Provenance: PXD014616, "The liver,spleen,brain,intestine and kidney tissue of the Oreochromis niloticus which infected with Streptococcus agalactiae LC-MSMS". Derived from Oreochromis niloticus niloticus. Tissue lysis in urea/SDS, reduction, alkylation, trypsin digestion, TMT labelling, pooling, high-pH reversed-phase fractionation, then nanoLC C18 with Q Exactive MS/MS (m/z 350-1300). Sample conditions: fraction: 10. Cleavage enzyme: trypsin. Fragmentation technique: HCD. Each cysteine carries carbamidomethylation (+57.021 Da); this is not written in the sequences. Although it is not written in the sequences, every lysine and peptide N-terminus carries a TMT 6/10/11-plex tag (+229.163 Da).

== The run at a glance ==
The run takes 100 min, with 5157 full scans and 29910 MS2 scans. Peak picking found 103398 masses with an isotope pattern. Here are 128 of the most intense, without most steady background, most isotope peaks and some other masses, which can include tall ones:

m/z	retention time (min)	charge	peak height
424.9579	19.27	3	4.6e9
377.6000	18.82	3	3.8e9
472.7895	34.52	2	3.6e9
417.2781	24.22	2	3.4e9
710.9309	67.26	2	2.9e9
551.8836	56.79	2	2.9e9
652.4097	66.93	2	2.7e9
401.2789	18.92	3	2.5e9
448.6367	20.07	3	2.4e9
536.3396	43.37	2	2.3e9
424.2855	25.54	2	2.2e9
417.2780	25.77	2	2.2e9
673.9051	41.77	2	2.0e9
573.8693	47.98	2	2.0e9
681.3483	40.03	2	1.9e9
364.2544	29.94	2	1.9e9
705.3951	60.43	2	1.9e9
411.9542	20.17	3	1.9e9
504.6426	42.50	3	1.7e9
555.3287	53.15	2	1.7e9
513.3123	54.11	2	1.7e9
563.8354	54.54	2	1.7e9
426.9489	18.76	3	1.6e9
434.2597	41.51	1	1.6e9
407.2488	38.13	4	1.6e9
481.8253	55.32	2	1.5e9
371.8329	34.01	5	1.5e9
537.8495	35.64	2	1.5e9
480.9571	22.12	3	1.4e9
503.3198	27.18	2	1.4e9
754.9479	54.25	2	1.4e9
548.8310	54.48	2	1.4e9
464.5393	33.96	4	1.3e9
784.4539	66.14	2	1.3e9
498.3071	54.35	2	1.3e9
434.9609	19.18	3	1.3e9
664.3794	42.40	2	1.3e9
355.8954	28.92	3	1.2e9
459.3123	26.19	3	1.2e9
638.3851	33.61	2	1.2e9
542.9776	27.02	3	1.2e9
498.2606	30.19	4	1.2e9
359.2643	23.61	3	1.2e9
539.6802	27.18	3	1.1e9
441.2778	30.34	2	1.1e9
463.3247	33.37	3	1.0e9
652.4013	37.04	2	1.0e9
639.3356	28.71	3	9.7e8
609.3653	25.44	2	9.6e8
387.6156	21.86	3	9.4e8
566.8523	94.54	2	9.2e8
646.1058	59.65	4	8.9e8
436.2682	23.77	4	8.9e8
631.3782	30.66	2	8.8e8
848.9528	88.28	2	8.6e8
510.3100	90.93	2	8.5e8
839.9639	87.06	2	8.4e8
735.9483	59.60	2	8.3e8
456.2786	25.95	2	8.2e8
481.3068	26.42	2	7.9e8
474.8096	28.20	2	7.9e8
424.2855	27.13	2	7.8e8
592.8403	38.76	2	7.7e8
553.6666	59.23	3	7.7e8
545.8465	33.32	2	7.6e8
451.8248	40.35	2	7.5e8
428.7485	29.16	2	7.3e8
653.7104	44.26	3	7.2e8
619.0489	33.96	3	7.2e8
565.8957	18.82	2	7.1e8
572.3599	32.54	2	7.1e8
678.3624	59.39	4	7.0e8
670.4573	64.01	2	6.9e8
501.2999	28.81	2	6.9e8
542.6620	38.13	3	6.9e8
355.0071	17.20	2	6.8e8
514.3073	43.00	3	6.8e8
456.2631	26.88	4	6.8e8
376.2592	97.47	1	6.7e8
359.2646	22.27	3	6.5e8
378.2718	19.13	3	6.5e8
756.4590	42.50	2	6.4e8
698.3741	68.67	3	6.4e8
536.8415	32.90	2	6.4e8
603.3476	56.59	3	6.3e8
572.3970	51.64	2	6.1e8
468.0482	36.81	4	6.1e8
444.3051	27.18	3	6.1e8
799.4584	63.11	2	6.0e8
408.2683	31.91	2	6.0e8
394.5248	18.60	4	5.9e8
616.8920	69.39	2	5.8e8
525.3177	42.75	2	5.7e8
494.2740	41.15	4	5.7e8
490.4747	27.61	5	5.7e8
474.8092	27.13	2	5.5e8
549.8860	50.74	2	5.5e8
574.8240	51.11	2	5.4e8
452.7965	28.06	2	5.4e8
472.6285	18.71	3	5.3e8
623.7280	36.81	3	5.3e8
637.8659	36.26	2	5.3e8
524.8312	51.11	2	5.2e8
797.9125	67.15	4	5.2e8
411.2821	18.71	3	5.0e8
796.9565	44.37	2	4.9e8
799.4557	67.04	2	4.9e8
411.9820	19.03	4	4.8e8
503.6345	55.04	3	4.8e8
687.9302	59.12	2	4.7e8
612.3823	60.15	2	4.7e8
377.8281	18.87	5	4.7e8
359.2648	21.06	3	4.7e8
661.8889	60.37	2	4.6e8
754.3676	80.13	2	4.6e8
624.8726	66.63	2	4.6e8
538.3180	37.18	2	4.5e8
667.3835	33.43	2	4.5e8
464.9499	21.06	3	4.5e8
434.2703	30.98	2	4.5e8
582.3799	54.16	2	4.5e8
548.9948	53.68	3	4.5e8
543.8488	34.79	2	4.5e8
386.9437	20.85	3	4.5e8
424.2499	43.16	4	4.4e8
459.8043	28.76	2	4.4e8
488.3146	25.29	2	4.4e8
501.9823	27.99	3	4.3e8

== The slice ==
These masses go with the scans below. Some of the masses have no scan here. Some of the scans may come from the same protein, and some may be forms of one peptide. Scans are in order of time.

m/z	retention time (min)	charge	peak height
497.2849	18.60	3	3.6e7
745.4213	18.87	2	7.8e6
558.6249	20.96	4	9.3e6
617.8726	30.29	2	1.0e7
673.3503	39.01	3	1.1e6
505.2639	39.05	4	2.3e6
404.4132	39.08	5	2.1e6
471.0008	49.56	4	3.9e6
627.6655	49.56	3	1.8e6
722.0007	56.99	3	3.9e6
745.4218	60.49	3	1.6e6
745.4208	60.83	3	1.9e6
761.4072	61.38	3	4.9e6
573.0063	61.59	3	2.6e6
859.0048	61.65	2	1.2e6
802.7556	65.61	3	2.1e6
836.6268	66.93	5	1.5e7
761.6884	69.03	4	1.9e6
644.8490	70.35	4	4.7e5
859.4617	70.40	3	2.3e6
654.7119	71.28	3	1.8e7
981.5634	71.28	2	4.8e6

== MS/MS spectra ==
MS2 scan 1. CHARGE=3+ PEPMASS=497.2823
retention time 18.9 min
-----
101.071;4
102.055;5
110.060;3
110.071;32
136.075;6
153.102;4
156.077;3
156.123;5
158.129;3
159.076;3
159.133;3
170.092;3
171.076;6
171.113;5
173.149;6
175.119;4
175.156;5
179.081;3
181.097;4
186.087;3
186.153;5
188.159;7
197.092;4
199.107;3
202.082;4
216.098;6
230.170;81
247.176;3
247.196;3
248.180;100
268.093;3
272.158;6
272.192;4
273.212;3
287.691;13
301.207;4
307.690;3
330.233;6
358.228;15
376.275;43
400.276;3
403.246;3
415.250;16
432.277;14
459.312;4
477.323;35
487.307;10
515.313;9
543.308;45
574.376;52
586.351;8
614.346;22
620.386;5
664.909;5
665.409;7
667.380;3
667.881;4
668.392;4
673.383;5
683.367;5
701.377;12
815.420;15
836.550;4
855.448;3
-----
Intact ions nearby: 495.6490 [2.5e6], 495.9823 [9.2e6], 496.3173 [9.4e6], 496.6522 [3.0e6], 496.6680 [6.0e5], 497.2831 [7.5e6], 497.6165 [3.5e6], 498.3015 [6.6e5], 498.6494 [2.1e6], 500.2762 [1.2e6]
Sequence: QGQASNTPTK
Assignment confidence: 0.99
Other contenders: none found
Fragment assignments: 101.071 is imm(Q) | 159.076 is internal-AS | 171.113 is internal-TP-CO | 181.097 is internal-TP-H2O | 186.087 is internal-GQ | 199.107 is internal-TP | 202.082 is internal-SN | 216.098 is internal-NT | 230.170 is tag ion | 287.691 is y_3 2+ | 330.233 is a_1 | 358.228 is b_1 | 376.275 is y_1 | 415.250 is b_2 | 459.312 is y_2-H2O | 477.323 is y_2 | 515.313 is a_3 | 543.308 is b_3 | 574.376 is y_3 | 586.351 is a_4 | 614.346 is b_4 | 673.383 is a_5 | 683.367 is b_5-H2O | 701.377 is b_5 | 815.420 is b_6

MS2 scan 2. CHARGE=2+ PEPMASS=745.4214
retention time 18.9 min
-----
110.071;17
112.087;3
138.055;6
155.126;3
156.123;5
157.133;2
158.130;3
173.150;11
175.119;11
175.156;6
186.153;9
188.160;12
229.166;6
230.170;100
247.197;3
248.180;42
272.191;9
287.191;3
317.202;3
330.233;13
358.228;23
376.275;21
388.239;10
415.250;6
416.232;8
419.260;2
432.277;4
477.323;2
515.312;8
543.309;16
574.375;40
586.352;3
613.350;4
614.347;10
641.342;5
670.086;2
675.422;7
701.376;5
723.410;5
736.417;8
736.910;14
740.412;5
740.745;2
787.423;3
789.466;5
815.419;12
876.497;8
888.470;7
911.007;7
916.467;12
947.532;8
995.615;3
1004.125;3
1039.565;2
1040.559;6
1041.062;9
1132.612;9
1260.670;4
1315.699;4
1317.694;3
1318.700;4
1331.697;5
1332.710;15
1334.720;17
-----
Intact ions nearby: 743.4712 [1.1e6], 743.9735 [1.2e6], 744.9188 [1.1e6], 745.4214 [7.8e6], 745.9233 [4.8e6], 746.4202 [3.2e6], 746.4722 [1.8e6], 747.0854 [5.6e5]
Same neutral mass as scan 1, in a different charge state and at about the same time. Recurring here: that scan's b_2, b_3, b_4, b_5, b_6, y_1, y_2 and y_3.
Sequence: QGQASNTPTK
Assignment confidence: 0.99
Other contenders: none found
Fragment assignments: 230.170 is tag ion | 330.233 is a_1 | 358.228 is b_1 | 376.275 is y_1 | 415.250 is b_2 | 477.323 is y_2 | 515.312 is a_3 | 543.309 is b_3 | 574.375 is y_3 | 586.352 is a_4 | 614.347 is b_4 | 675.422 is y_4 | 701.376 is b_5 | 736.417 is p-H2O 2+ | 736.910 is p-NH3 2+ | 787.423 is a_6 | 789.466 is y_5 | 815.419 is b_6 | 876.497 is y_6 | 888.470 is a_7 | 916.467 is b_7 | 947.532 is y_7 | 1132.612 is y_9

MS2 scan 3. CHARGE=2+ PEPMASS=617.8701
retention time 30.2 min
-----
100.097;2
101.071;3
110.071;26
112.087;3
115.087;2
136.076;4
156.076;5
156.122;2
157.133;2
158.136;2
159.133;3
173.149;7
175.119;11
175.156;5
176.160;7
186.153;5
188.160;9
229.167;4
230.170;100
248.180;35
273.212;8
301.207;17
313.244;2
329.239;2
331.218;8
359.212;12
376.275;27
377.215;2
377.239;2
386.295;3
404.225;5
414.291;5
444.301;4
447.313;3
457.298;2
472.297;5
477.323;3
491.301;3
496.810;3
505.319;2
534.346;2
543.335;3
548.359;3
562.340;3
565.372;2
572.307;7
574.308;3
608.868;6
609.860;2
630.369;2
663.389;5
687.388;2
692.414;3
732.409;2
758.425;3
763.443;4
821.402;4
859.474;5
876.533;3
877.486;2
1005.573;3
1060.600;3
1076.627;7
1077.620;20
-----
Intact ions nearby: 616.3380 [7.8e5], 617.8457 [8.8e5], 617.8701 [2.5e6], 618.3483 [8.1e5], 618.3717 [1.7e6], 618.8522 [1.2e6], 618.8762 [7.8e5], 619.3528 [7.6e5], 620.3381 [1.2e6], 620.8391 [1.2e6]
Sequence: ELASASAK
Assignment confidence: 0.95
Other contenders: none found
Fragment assignments: 230.170 is tag ion | 331.218 is a_1 | 359.212 is b_1 | 376.275 is y_1 | 444.301 is a_2 | 447.313 is y_2 | 472.297 is b_2 | 534.346 is y_3 | 543.335 is b_3 | 608.868 is p-H2O 2+ | 630.369 is b_4 | 692.414 is y_5 | 763.443 is y_6 | 859.474 is b_7 | 876.533 is y_7

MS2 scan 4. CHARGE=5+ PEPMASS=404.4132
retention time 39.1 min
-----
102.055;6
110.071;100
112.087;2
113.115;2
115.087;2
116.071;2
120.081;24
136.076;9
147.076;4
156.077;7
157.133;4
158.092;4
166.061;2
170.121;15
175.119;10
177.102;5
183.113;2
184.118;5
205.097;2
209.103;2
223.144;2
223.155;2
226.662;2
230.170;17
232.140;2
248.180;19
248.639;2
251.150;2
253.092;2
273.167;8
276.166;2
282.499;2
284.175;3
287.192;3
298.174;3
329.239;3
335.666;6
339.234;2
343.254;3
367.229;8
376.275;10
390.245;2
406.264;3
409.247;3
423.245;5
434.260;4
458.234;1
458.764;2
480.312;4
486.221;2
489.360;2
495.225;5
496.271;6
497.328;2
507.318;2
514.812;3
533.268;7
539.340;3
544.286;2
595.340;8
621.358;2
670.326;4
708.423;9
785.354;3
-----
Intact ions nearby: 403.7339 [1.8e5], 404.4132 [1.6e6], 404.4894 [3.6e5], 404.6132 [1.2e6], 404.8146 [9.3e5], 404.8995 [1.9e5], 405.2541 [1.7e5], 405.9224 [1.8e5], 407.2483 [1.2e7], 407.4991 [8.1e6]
Sequence: HEVLHALGFDHEQTR
Assignment confidence: 0.99
Other contenders: none found
Fragment assignments: 102.055 is imm(E) | 110.071 is imm(H) | 112.087 is imm(R-NH3) | 120.081 is imm(F) | 158.092 is y_1-NH3 | 175.119 is y_1 | 177.102 is internal-GF-CO | 184.118 is b_1 2+ | 205.097 is internal-GF | 209.103 is internal-HA | 223.155 is internal-LH-CO | 230.170 is tag ion | 248.639 is b_2 2+ | 251.150 is internal-LH | 253.092 is internal-DH | 276.166 is y_2 | 282.499 is b_5 3+ | 298.174 is b_3 2+ | 335.666 is y_5 2+ | 339.234 is a_1 | 367.229 is b_1 | 423.245 is b_5 2+ | 458.764 is b_6 2+ | 486.221 is y_8-H2O 2+ | 495.225 is y_8 2+ | 496.271 is b_2 | 533.268 is y_4 | 595.340 is b_3 | 670.326 is y_5 | 708.423 is b_4 | 785.354 is y_6

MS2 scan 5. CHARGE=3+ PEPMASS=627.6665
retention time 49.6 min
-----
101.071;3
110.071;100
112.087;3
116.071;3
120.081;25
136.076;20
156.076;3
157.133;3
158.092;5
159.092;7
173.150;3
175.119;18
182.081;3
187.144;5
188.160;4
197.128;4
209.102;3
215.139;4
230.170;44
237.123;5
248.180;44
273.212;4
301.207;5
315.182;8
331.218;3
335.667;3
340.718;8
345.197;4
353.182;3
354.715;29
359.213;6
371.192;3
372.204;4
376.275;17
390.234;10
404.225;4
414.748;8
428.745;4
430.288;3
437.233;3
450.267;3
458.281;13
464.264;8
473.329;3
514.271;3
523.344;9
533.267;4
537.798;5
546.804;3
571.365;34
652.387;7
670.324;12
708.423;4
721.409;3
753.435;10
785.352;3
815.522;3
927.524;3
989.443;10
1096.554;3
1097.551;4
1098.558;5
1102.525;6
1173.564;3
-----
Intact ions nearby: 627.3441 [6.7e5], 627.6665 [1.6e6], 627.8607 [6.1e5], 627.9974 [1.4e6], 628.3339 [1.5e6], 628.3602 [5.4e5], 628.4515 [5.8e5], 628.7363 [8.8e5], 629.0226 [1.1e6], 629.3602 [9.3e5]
Relative to scan 4, this peptide measures about 137.05 Da lighter. The peaks in common include that scan's y_1, y_4, y_5, y_5 2+ and y_6. Moved by the same mass, divided by the ion's charge: scan 4's b_2 to 359.213 (b_1 here), b_3 to 458.281 (b_2 here), b_4 to 571.365 (b_3 here), b_5 2+ to 354.715 (b_4 2+ here), b_6 2+ to 390.234 (b_5 2+ here).
Sequence: EVLHALGFDHEQTR
Assignment confidence: 0.99
Other contenders: none found
Fragment assignments: 101.071 is imm(Q) | 110.071 is imm(H) | 112.087 is imm(R-NH3) | 120.081 is imm(F) | 158.092 is y_1-NH3 | 175.119 is y_1 | 209.102 is internal-HA | 230.170 is tag ion | 331.218 is a_1 | 335.667 is y_5 2+ | 354.715 is b_4 2+ | 359.213 is b_1 | 390.234 is b_5 2+ | 404.225 is y_3 | 430.288 is a_2 | 458.281 is b_2 | 533.267 is y_4 | 571.365 is b_3 | 670.324 is y_5 | 708.423 is b_4 | 785.352 is y_6 | 989.443 is y_8 | 1102.525 is y_9 | 1173.564 is y_10

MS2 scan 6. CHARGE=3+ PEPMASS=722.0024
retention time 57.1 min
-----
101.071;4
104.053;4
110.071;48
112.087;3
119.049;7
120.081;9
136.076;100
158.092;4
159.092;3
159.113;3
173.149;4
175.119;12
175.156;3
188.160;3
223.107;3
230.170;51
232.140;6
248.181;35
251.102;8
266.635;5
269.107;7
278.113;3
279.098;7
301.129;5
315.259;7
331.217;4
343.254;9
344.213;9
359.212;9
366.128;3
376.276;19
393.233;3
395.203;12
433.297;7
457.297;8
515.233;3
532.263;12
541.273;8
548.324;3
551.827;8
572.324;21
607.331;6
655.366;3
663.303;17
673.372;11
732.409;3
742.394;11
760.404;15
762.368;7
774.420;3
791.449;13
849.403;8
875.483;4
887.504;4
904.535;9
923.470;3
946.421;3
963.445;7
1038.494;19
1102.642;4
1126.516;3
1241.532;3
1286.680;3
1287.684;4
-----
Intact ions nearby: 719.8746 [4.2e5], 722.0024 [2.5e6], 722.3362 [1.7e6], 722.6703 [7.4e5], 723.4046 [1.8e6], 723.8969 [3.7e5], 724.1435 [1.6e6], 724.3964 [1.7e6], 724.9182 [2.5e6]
Sequence: NLDTSYDYNSVMHYGR
Assignment confidence: 0.99
Other contenders: none found
Fragment assignments: 104.053 is imm(M) | 110.071 is imm(H) | 112.087 is imm(R-NH3) | 136.076 is imm(Y) | 158.092 is y_1-NH3 | 175.119 is y_1 | 223.107 is internal-SY-CO | 230.170 is tag ion | 232.140 is y_2 | 251.102 is internal-SY | 266.635 is y_4 2+ | 269.107 is internal-MH | 278.113 is internal-YN | 279.098 is internal-YD | 301.129 is internal-HY | 344.213 is b_1 | 366.128 is internal-SYD | 395.203 is y_3 | 457.297 is b_2 | 515.233 is y_4-NH3 | 532.263 is y_4 | 572.324 is b_3 | 655.366 is b_4-H2O | 663.303 is y_5 | 673.372 is b_4 | 732.409 is a_5 | 742.394 is b_5-H2O | 760.404 is b_5 | 762.368 is y_6 | 849.403 is y_7 | 923.470 is b_6 | 946.421 is y_8-NH3 | 963.445 is y_8 | 1038.494 is b_7 | 1126.516 is y_9 | 1241.532 is y_10

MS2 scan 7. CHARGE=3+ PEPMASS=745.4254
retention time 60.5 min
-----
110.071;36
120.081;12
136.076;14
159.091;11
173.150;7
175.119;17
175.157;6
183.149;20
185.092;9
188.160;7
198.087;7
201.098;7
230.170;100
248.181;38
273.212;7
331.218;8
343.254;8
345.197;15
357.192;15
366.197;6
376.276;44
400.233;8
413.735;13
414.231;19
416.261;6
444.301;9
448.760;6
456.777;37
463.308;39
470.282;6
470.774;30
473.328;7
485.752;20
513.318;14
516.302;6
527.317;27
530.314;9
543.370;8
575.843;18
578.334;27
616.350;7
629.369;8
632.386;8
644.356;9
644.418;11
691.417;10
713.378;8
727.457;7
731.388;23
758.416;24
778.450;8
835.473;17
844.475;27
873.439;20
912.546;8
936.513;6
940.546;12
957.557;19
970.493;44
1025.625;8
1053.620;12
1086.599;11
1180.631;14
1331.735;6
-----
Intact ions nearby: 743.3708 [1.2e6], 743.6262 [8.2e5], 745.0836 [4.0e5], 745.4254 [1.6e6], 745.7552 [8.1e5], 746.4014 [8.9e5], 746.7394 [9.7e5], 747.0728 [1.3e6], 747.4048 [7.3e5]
Sequence: NREPTIIPIPN[+0.9840]ENVAIGR at M+1
Assignment confidence: 0.90
Other contenders: none found
Fragment assignments: 175.119 is y_1 | 230.170 is tag ion | 414.231 is b_5 2+ | 416.261 is y_4 | 470.774 is b_6 2+ | 485.752 is y_9 2+ | 527.317 is b_7 2+ | 575.843 is b_8 2+ | 632.386 is b_9 2+ | 758.416 is y_7 | 873.439 is y_8 | 912.546 is a_6 | 936.513 is b_15-NH3 2+ | 940.546 is b_6 | 970.493 is y_9 | 1025.625 is a_7 | 1053.620 is b_7 | 1180.631 is y_11

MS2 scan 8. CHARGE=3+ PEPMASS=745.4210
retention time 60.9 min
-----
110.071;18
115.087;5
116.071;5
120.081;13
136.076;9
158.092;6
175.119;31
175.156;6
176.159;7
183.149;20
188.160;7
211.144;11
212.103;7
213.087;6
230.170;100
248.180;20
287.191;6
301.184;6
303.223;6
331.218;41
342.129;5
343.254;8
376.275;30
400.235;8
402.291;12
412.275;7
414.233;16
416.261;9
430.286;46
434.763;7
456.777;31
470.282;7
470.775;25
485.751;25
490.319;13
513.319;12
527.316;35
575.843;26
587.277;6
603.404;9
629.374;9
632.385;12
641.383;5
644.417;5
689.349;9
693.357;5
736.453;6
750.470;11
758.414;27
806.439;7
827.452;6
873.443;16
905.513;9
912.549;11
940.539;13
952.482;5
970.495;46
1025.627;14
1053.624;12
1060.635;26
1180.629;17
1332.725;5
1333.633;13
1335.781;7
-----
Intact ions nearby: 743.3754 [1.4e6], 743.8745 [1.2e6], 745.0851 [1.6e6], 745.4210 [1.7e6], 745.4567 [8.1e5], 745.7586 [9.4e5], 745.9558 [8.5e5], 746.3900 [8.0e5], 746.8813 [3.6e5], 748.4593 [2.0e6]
Sequence: NREPTIIPIPN[+0.9840]ENVAIGR at M+1
Assignment confidence: 0.90
Other contenders: none found
Fragment assignments: 158.092 is y_1-NH3 | 175.119 is y_1 | 230.170 is tag ion | 342.129 is internal-PN[+0.9840]E | 414.233 is b_5 2+ | 416.261 is y_4 | 470.775 is b_6 2+ | 485.751 is y_9 2+ | 527.316 is b_7 2+ | 575.843 is b_8 2+ | 629.374 is y_6 | 632.385 is b_9 2+ | 758.414 is y_7 | 827.452 is b_5 | 873.443 is y_8 | 912.549 is a_6 | 940.539 is b_6 | 952.482 is y_9-H2O | 970.495 is y_9 | 1025.627 is a_7 | 1053.624 is b_7 | 1180.629 is y_11

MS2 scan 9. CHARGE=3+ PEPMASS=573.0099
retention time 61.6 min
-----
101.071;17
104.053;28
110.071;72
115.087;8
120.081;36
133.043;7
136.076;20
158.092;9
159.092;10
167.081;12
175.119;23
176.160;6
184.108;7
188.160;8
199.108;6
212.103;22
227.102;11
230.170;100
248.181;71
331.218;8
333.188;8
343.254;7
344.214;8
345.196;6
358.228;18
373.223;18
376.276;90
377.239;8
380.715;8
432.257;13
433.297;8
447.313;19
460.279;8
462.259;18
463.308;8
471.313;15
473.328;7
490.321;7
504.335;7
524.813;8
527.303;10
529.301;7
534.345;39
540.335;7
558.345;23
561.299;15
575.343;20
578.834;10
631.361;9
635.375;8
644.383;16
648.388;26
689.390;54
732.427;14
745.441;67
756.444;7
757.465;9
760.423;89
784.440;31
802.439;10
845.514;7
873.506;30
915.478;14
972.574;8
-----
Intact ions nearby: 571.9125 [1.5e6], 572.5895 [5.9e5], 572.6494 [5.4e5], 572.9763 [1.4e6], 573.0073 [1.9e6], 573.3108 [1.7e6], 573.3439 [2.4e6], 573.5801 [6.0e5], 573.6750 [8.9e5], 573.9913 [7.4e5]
Sequence: TMLNAIVPNSAK
Assignment confidence: 0.99
Other contenders: none found
Fragment assignments: 104.053 is imm(M) | 184.108 is internal-PN-CO | 212.103 is internal-PN | 230.170 is tag ion | 331.218 is b_1 | 373.223 is y_5 2+ | 376.276 is y_1 | 447.313 is y_2 | 462.259 is b_2 | 534.345 is y_3 | 575.343 is b_3 | 631.361 is y_4-NH3 | 648.388 is y_4 | 689.390 is b_4 | 732.427 is a_5 | 745.441 is y_5 | 760.423 is b_5 | 845.514 is a_6 | 873.506 is b_6 | 972.574 is b_7

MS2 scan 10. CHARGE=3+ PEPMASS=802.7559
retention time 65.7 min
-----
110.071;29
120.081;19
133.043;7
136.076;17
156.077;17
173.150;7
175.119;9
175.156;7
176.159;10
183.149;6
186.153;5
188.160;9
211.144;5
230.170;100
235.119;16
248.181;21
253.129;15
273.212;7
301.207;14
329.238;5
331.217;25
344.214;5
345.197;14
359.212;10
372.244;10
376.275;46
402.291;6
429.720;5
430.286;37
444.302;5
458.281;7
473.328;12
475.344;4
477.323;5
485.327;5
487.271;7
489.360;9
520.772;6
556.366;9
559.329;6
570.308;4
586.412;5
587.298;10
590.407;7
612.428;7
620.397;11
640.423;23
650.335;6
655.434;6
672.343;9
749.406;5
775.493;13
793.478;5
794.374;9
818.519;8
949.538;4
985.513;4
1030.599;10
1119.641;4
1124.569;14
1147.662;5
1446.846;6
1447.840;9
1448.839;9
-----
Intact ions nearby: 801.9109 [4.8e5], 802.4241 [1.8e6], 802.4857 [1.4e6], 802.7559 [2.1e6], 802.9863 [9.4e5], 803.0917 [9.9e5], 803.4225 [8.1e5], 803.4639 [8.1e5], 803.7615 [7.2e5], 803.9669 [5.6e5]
Sequence: EQYVCFYRPDEVTLK at M+1
Assignment confidence: 0.99
Other contenders: none found
Fragment assignments: 120.081 is imm(F) | 133.043 is imm(C(cam)) | 136.076 is imm(Y) | 230.170 is tag ion | 331.217 is a_1 | 359.212 is b_1 | 376.275 is y_1 | 487.271 is b_2 | 489.360 is y_2 | 590.407 is y_3 | 650.335 is b_3 | 749.406 is b_4 | 794.374 is b_10 2+ | 818.519 is y_5 | 1030.599 is y_7

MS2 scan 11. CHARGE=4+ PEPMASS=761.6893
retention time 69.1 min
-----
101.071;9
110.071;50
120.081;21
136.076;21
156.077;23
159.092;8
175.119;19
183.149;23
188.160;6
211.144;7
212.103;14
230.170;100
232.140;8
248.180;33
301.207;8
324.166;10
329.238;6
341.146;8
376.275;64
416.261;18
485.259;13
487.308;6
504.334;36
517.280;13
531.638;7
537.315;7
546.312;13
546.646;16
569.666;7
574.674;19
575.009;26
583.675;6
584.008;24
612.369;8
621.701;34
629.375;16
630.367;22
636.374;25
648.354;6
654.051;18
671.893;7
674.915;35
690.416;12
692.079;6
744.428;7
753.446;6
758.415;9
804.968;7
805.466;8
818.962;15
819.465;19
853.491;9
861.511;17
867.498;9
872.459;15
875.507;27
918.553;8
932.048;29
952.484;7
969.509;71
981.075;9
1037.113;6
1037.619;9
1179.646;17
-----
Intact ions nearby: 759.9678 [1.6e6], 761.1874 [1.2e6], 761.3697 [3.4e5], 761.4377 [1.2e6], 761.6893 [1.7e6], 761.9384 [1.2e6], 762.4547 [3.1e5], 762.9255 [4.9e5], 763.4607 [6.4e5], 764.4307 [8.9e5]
Sequence: FAFSKNREPTIIPIPNENVAIGR at M+2
Assignment confidence: 0.98
Other contenders: none found
Fragment assignments: 120.081 is imm(F) | 175.119 is y_1 | 230.170 is tag ion | 232.140 is y_2 | 341.146 is internal-PNE | 416.261 is y_4 | 485.259 is y_9 2+ | 546.312 is b_10 3+ | 546.646 is b_10 3+ isotope | 584.008 is b_11 3+ | 621.701 is b_12 3+ | 629.375 is y_6 | 654.051 is b_13 3+ | 758.415 is y_7 | 818.962 is b_10 2+ | 819.465 is b_10 2+ isotope | 872.459 is y_8 | 875.507 is b_11 2+ | 932.048 is b_12 2+ | 952.484 is y_9-NH3 | 969.509 is y_9 | 1037.113 is b_14 2+ | 1037.619 is b_14 2+ isotope | 1179.646 is y_11

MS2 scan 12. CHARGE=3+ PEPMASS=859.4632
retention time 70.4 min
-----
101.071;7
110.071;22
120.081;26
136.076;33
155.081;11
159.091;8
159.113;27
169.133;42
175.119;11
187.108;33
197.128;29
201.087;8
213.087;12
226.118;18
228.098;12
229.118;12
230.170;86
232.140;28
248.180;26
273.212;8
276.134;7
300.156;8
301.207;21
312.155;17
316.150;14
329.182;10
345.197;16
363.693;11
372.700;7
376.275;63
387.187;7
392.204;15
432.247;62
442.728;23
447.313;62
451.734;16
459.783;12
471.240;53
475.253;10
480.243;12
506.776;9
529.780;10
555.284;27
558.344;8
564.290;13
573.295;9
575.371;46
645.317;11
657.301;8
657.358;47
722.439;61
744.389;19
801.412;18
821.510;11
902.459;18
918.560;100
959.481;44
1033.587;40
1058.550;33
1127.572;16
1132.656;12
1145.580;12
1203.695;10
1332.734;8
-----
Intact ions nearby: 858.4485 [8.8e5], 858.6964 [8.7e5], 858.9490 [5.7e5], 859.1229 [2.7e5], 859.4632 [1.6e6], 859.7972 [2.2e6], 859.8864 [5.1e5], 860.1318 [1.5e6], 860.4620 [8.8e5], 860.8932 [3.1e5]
Sequence: AMPQSGTGVSVEAVDPVFQAK
Assignment confidence: 0.99
Other contenders: none found
Fragment assignments: 101.071 is imm(Q) | 120.081 is imm(F) | 159.113 is internal-VS-CO | 169.133 is internal-PV-CO | 187.108 is internal-VS | 197.128 is internal-PV | 201.087 is internal-EA | 213.087 is internal-DP | 226.118 is internal-PQ | 229.118 is internal-VE | 230.170 is tag ion | 273.212 is a_1 | 276.134 is internal-FQ | 300.156 is internal-VEA | 301.207 is b_1 | 312.155 is internal-VDP | 316.150 is internal-SVE | 376.275 is y_1 | 387.187 is internal-SVEA | 432.247 is b_2 | 447.313 is y_2 | 459.783 is y_6 2+ | 558.344 is y_3-NH3 | 575.371 is y_3 | 657.358 is b_4 | 722.439 is y_4 | 744.389 is b_5 | 801.412 is b_6 | 821.510 is y_5 | 902.459 is b_7 | 918.560 is y_6 | 959.481 is b_8 | 1033.587 is y_7 | 1058.550 is b_9 | 1127.572 is b_10-H2O | 1132.656 is y_8 | 1145.580 is b_10 | 1203.695 is y_9 | 1332.734 is y_10

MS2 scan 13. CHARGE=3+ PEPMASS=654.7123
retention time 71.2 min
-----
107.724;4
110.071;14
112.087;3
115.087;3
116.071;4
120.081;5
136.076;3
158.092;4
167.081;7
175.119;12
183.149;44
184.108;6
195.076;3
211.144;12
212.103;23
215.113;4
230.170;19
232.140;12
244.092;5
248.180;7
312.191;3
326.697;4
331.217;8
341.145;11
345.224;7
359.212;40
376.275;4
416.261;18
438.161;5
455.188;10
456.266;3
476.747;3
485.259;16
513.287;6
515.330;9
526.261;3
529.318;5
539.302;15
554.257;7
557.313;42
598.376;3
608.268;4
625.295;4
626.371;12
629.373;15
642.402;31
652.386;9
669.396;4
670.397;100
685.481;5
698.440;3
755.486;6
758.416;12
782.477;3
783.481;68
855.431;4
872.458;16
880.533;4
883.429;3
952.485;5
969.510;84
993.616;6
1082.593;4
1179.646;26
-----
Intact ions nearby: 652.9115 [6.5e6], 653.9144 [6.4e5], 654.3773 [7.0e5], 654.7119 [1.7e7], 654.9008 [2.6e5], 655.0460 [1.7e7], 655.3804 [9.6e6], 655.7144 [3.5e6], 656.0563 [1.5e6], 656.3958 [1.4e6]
Sequence: EPTIIPIPNENVAIGR
Assignment confidence: 0.99
Other contenders: none found
Fragment assignments: 112.087 is imm(R-NH3) | 158.092 is y_1-NH3 | 175.119 is y_1 | 183.149 is internal-IP-CO | 184.108 is internal-PN-CO | 211.144 is internal-IP | 212.103 is internal-PN | 215.113 is y_2-NH3 | 230.170 is tag ion | 232.140 is y_2 | 244.092 is internal-NE | 312.191 is internal-PTI | 331.217 is a_1 | 341.145 is internal-PNE | 345.224 is y_3 | 359.212 is b_1 | 416.261 is y_4 | 455.188 is internal-PNEN | 456.266 is b_2 | 476.747 is y_9-NH3 2+ | 485.259 is y_9 2+ | 515.330 is y_5 | 529.318 is a_3 | 539.302 is b_3-H2O | 554.257 is internal-PNENV | 557.313 is b_3 | 625.295 is internal-PNENVA | 629.373 is y_6 | 642.402 is a_4 | 652.386 is b_4-H2O | 670.397 is b_4 | 755.486 is a_5 | 758.416 is y_7 | 783.481 is b_5 | 855.431 is y_8-NH3 | 872.458 is y_8 | 880.533 is b_6 | 952.485 is y_9-NH3 | 969.510 is y_9 | 993.616 is b_7 | 1082.593 is y_10 | 1179.646 is y_11

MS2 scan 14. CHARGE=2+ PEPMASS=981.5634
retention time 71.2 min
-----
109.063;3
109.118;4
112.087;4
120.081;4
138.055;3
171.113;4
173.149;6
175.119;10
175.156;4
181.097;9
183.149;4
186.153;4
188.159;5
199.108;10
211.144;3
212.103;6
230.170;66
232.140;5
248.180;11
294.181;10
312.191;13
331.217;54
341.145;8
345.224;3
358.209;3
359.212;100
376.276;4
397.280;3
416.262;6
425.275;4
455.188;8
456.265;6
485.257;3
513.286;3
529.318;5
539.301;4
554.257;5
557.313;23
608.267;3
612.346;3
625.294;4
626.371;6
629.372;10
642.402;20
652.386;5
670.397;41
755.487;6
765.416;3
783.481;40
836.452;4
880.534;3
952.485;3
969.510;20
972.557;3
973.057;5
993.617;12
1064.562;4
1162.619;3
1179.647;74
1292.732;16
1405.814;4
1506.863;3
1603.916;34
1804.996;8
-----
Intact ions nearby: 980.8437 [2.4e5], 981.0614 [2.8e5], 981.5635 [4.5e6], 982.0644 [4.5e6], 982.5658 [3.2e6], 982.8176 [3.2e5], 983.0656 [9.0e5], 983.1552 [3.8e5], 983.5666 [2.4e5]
Same neutral mass as scan 13, in a different charge state and at about the same time. The peaks in common include scan 13's y_1, y_2, y_3, y_4, y_6, y_9, y_9 2+ and y_11.
Sequence: EPTIIPIPNENVAIGR
Assignment confidence: 0.99
Other contenders: none found
Fragment assignments: 112.087 is imm(R-NH3) | 171.113 is internal-VA | 175.119 is y_1 | 181.097 is internal-PT-H2O | 183.149 is internal-IP-CO | 199.108 is internal-PT | 211.144 is internal-IP | 212.103 is internal-PN | 230.170 is tag ion | 232.140 is y_2 | 294.181 is internal-PTI-H2O | 312.191 is internal-PTI | 331.217 is a_1 | 341.145 is internal-PNE | 345.224 is y_3 | 359.212 is b_1 | 416.262 is y_4 | 425.275 is internal-PTII | 455.188 is internal-PNEN | 456.265 is b_2 | 485.257 is y_9 2+ | 529.318 is a_3 | 539.301 is b_3-H2O | 554.257 is internal-PNENV | 557.313 is b_3 | 612.346 is y_6-NH3 | 625.294 is internal-PNENVA | 629.372 is y_6 | 642.402 is a_4 | 652.386 is b_4-H2O | 670.397 is b_4 | 755.487 is a_5 | 783.481 is b_5 | 880.534 is b_6 | 952.485 is y_9-NH3 | 969.510 is y_9 | 972.557 is p-H2O 2+ | 973.057 is p-NH3 2+ | 993.617 is b_7 | 1162.619 is y_11-NH3 | 1179.647 is y_11 | 1292.732 is y_12 | 1405.814 is y_13 | 1506.863 is y_14 | 1603.916 is y_15

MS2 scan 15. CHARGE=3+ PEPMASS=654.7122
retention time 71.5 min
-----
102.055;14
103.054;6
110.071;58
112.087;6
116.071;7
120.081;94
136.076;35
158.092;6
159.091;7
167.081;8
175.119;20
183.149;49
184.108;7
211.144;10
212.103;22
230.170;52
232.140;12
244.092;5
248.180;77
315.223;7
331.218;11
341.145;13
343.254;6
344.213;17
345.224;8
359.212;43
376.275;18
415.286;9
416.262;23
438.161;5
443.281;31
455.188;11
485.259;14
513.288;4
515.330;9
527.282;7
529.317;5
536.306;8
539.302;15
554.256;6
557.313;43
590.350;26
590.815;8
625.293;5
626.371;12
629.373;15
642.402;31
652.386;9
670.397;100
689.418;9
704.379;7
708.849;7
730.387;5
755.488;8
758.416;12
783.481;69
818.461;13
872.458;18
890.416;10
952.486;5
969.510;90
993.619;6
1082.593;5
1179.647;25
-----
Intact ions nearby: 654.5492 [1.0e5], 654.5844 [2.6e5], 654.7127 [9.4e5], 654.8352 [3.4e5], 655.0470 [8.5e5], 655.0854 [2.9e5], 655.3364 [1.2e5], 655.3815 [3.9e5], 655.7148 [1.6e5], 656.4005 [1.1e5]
The same precursor as scan 13 and at about the same time. The peaks in common include scan 13's y_5, y_6, y_7, y_8, y_9, y_9 2+, y_10 and y_11.
Sequence: EPTIIPIPNENVAIGR
Assignment confidence: 0.99
Other contenders: none found
Fragment assignments: 102.055 is imm(E) | 112.087 is imm(R-NH3) | 158.092 is y_1-NH3 | 175.119 is y_1 | 183.149 is internal-IP-CO | 184.108 is internal-PN-CO | 211.144 is internal-IP | 212.103 is internal-PN | 230.170 is tag ion | 232.140 is y_2 | 244.092 is internal-NE | 331.218 is a_1 | 341.145 is internal-PNE | 345.224 is y_3 | 359.212 is b_1 | 416.262 is y_4 | 455.188 is internal-PNEN | 485.259 is y_9 2+ | 515.330 is y_5 | 529.317 is a_3 | 539.302 is b_3-H2O | 554.256 is internal-PNENV | 557.313 is b_3 | 625.293 is internal-PNENVA | 629.373 is y_6 | 642.402 is a_4 | 652.386 is b_4-H2O | 670.397 is b_4 | 755.488 is a_5 | 758.416 is y_7 | 783.481 is b_5 | 872.458 is y_8 | 952.486 is y_9-NH3 | 969.510 is y_9 | 993.619 is b_7 | 1082.593 is y_10 | 1179.647 is y_11

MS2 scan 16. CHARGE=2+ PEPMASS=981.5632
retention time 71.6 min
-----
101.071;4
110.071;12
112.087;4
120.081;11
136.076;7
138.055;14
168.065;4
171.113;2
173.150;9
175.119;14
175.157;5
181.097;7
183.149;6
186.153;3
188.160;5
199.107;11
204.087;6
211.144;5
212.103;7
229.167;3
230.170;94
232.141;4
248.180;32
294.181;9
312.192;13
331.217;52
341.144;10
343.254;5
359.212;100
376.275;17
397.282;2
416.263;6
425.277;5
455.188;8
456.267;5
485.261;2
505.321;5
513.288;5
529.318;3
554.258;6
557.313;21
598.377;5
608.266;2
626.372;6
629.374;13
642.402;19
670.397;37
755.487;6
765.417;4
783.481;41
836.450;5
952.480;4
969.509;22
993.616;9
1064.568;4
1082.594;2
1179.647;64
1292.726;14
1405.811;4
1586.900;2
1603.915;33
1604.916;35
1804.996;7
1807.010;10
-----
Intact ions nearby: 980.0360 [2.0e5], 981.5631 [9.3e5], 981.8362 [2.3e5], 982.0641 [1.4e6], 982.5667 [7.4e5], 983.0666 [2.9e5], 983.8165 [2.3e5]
The same precursor as scan 14 and at about the same time. The peaks in common include that scan's y_4, y_6, y_9, y_9 2+, y_11, y_12, y_13 and y_15.
Sequence: EPTIIPIPNENVAIGR
Assignment confidence: 0.99
Other contenders: none found
Fragment assignments: 112.087 is imm(R-NH3) | 171.113 is internal-VA | 175.119 is y_1 | 181.097 is internal-PT-H2O | 183.149 is internal-IP-CO | 199.107 is internal-PT | 211.144 is internal-IP | 212.103 is internal-PN | 230.170 is tag ion | 232.141 is y_2 | 294.181 is internal-PTI-H2O | 312.192 is internal-PTI | 331.217 is a_1 | 341.144 is internal-PNE | 359.212 is b_1 | 416.263 is y_4 | 425.277 is internal-PTII | 455.188 is internal-PNEN | 456.267 is b_2 | 485.261 is y_9 2+ | 529.318 is a_3 | 554.258 is internal-PNENV | 557.313 is b_3 | 629.374 is y_6 | 642.402 is a_4 | 670.397 is b_4 | 755.487 is a_5 | 783.481 is b_5 | 952.480 is y_9-NH3 | 969.509 is y_9 | 993.616 is b_7 | 1082.594 is y_10 | 1179.647 is y_11 | 1292.726 is y_12 | 1405.811 is y_13 | 1586.900 is y_15-NH3 | 1603.915 is y_15 | 1604.916 is y_15 isotope

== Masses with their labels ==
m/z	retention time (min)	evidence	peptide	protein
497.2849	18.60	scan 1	QGQASNTPTK	Deoxyribonuclease 1 like 4, tandem duplicate 2 (A0A669F422)
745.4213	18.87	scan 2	QGQASNTPTK	Deoxyribonuclease 1 like 4, tandem duplicate 2 (A0A669F422)
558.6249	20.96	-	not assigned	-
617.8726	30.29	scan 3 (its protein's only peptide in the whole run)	ELASASAK	SMCHD1 (rests on one peptide)
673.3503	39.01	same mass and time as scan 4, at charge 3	HEVLHALGFDHEQTR	Metalloendopeptidase (A0A669CGE3)
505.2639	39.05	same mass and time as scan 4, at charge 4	HEVLHALGFDHEQTR	Metalloendopeptidase (A0A669CGE3)
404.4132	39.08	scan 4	HEVLHALGFDHEQTR	Metalloendopeptidase (A0A669CGE3)
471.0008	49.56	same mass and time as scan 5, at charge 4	EVLHALGFDHEQTR	Metalloendopeptidase (A0A669CGE3)
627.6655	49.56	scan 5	EVLHALGFDHEQTR	Metalloendopeptidase (A0A669CGE3)
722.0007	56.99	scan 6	NLDTSYDYNSVMHYGR	Metalloendopeptidase (A0A669CGE3)
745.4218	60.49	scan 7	NREPTIIPIPN[+0.9840]ENVAIGR at M+1	Metalloendopeptidase (A0A669CGE3)
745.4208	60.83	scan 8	NREPTIIPIPN[+0.9840]ENVAIGR at M+1	Metalloendopeptidase (A0A669CGE3)
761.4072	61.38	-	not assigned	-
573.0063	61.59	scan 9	TMLNAIVPNSAK	Deoxyribonuclease 1 like 4, tandem duplicate 2 (A0A669F422)
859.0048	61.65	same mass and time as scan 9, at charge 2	TMLNAIVPNSAK	Deoxyribonuclease 1 like 4, tandem duplicate 2 (A0A669F422)
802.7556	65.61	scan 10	EQYVCFYRPDEVTLK at M+1	Deoxyribonuclease 1 like 4, tandem duplicate 2 (A0A669F422)
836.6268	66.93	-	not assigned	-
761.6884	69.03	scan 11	FAFSKNREPTIIPIPNENVAIGR at M+2	Metalloendopeptidase (A0A669CGE3)
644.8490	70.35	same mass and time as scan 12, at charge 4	AMPQSGTGVSVEAVDPVFQAK	PSMD14
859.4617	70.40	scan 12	AMPQSGTGVSVEAVDPVFQAK	PSMD14
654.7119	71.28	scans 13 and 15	EPTIIPIPNENVAIGR	Metalloendopeptidase (A0A669CGE3)
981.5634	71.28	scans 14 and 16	EPTIIPIPNENVAIGR	Metalloendopeptidase (A0A669CGE3)

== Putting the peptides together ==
- Scans 1, 2, 9 and 10: 3 peptides of Deoxyribonuclease 1 like 4, tandem duplicate 2 (LOC109194281, A0A669F422). These scans cover residues 134-148, 275-286 and 337-346 of its 352 residues.
- Scans 4, 5, 6, 7, 8, 11, 13, 14, 15 and 16: 6 peptides of Metalloendopeptidase (LOC100699707, A0A669CGE3). These scans cover residues 151-165 and 194-232 of its 444 residues.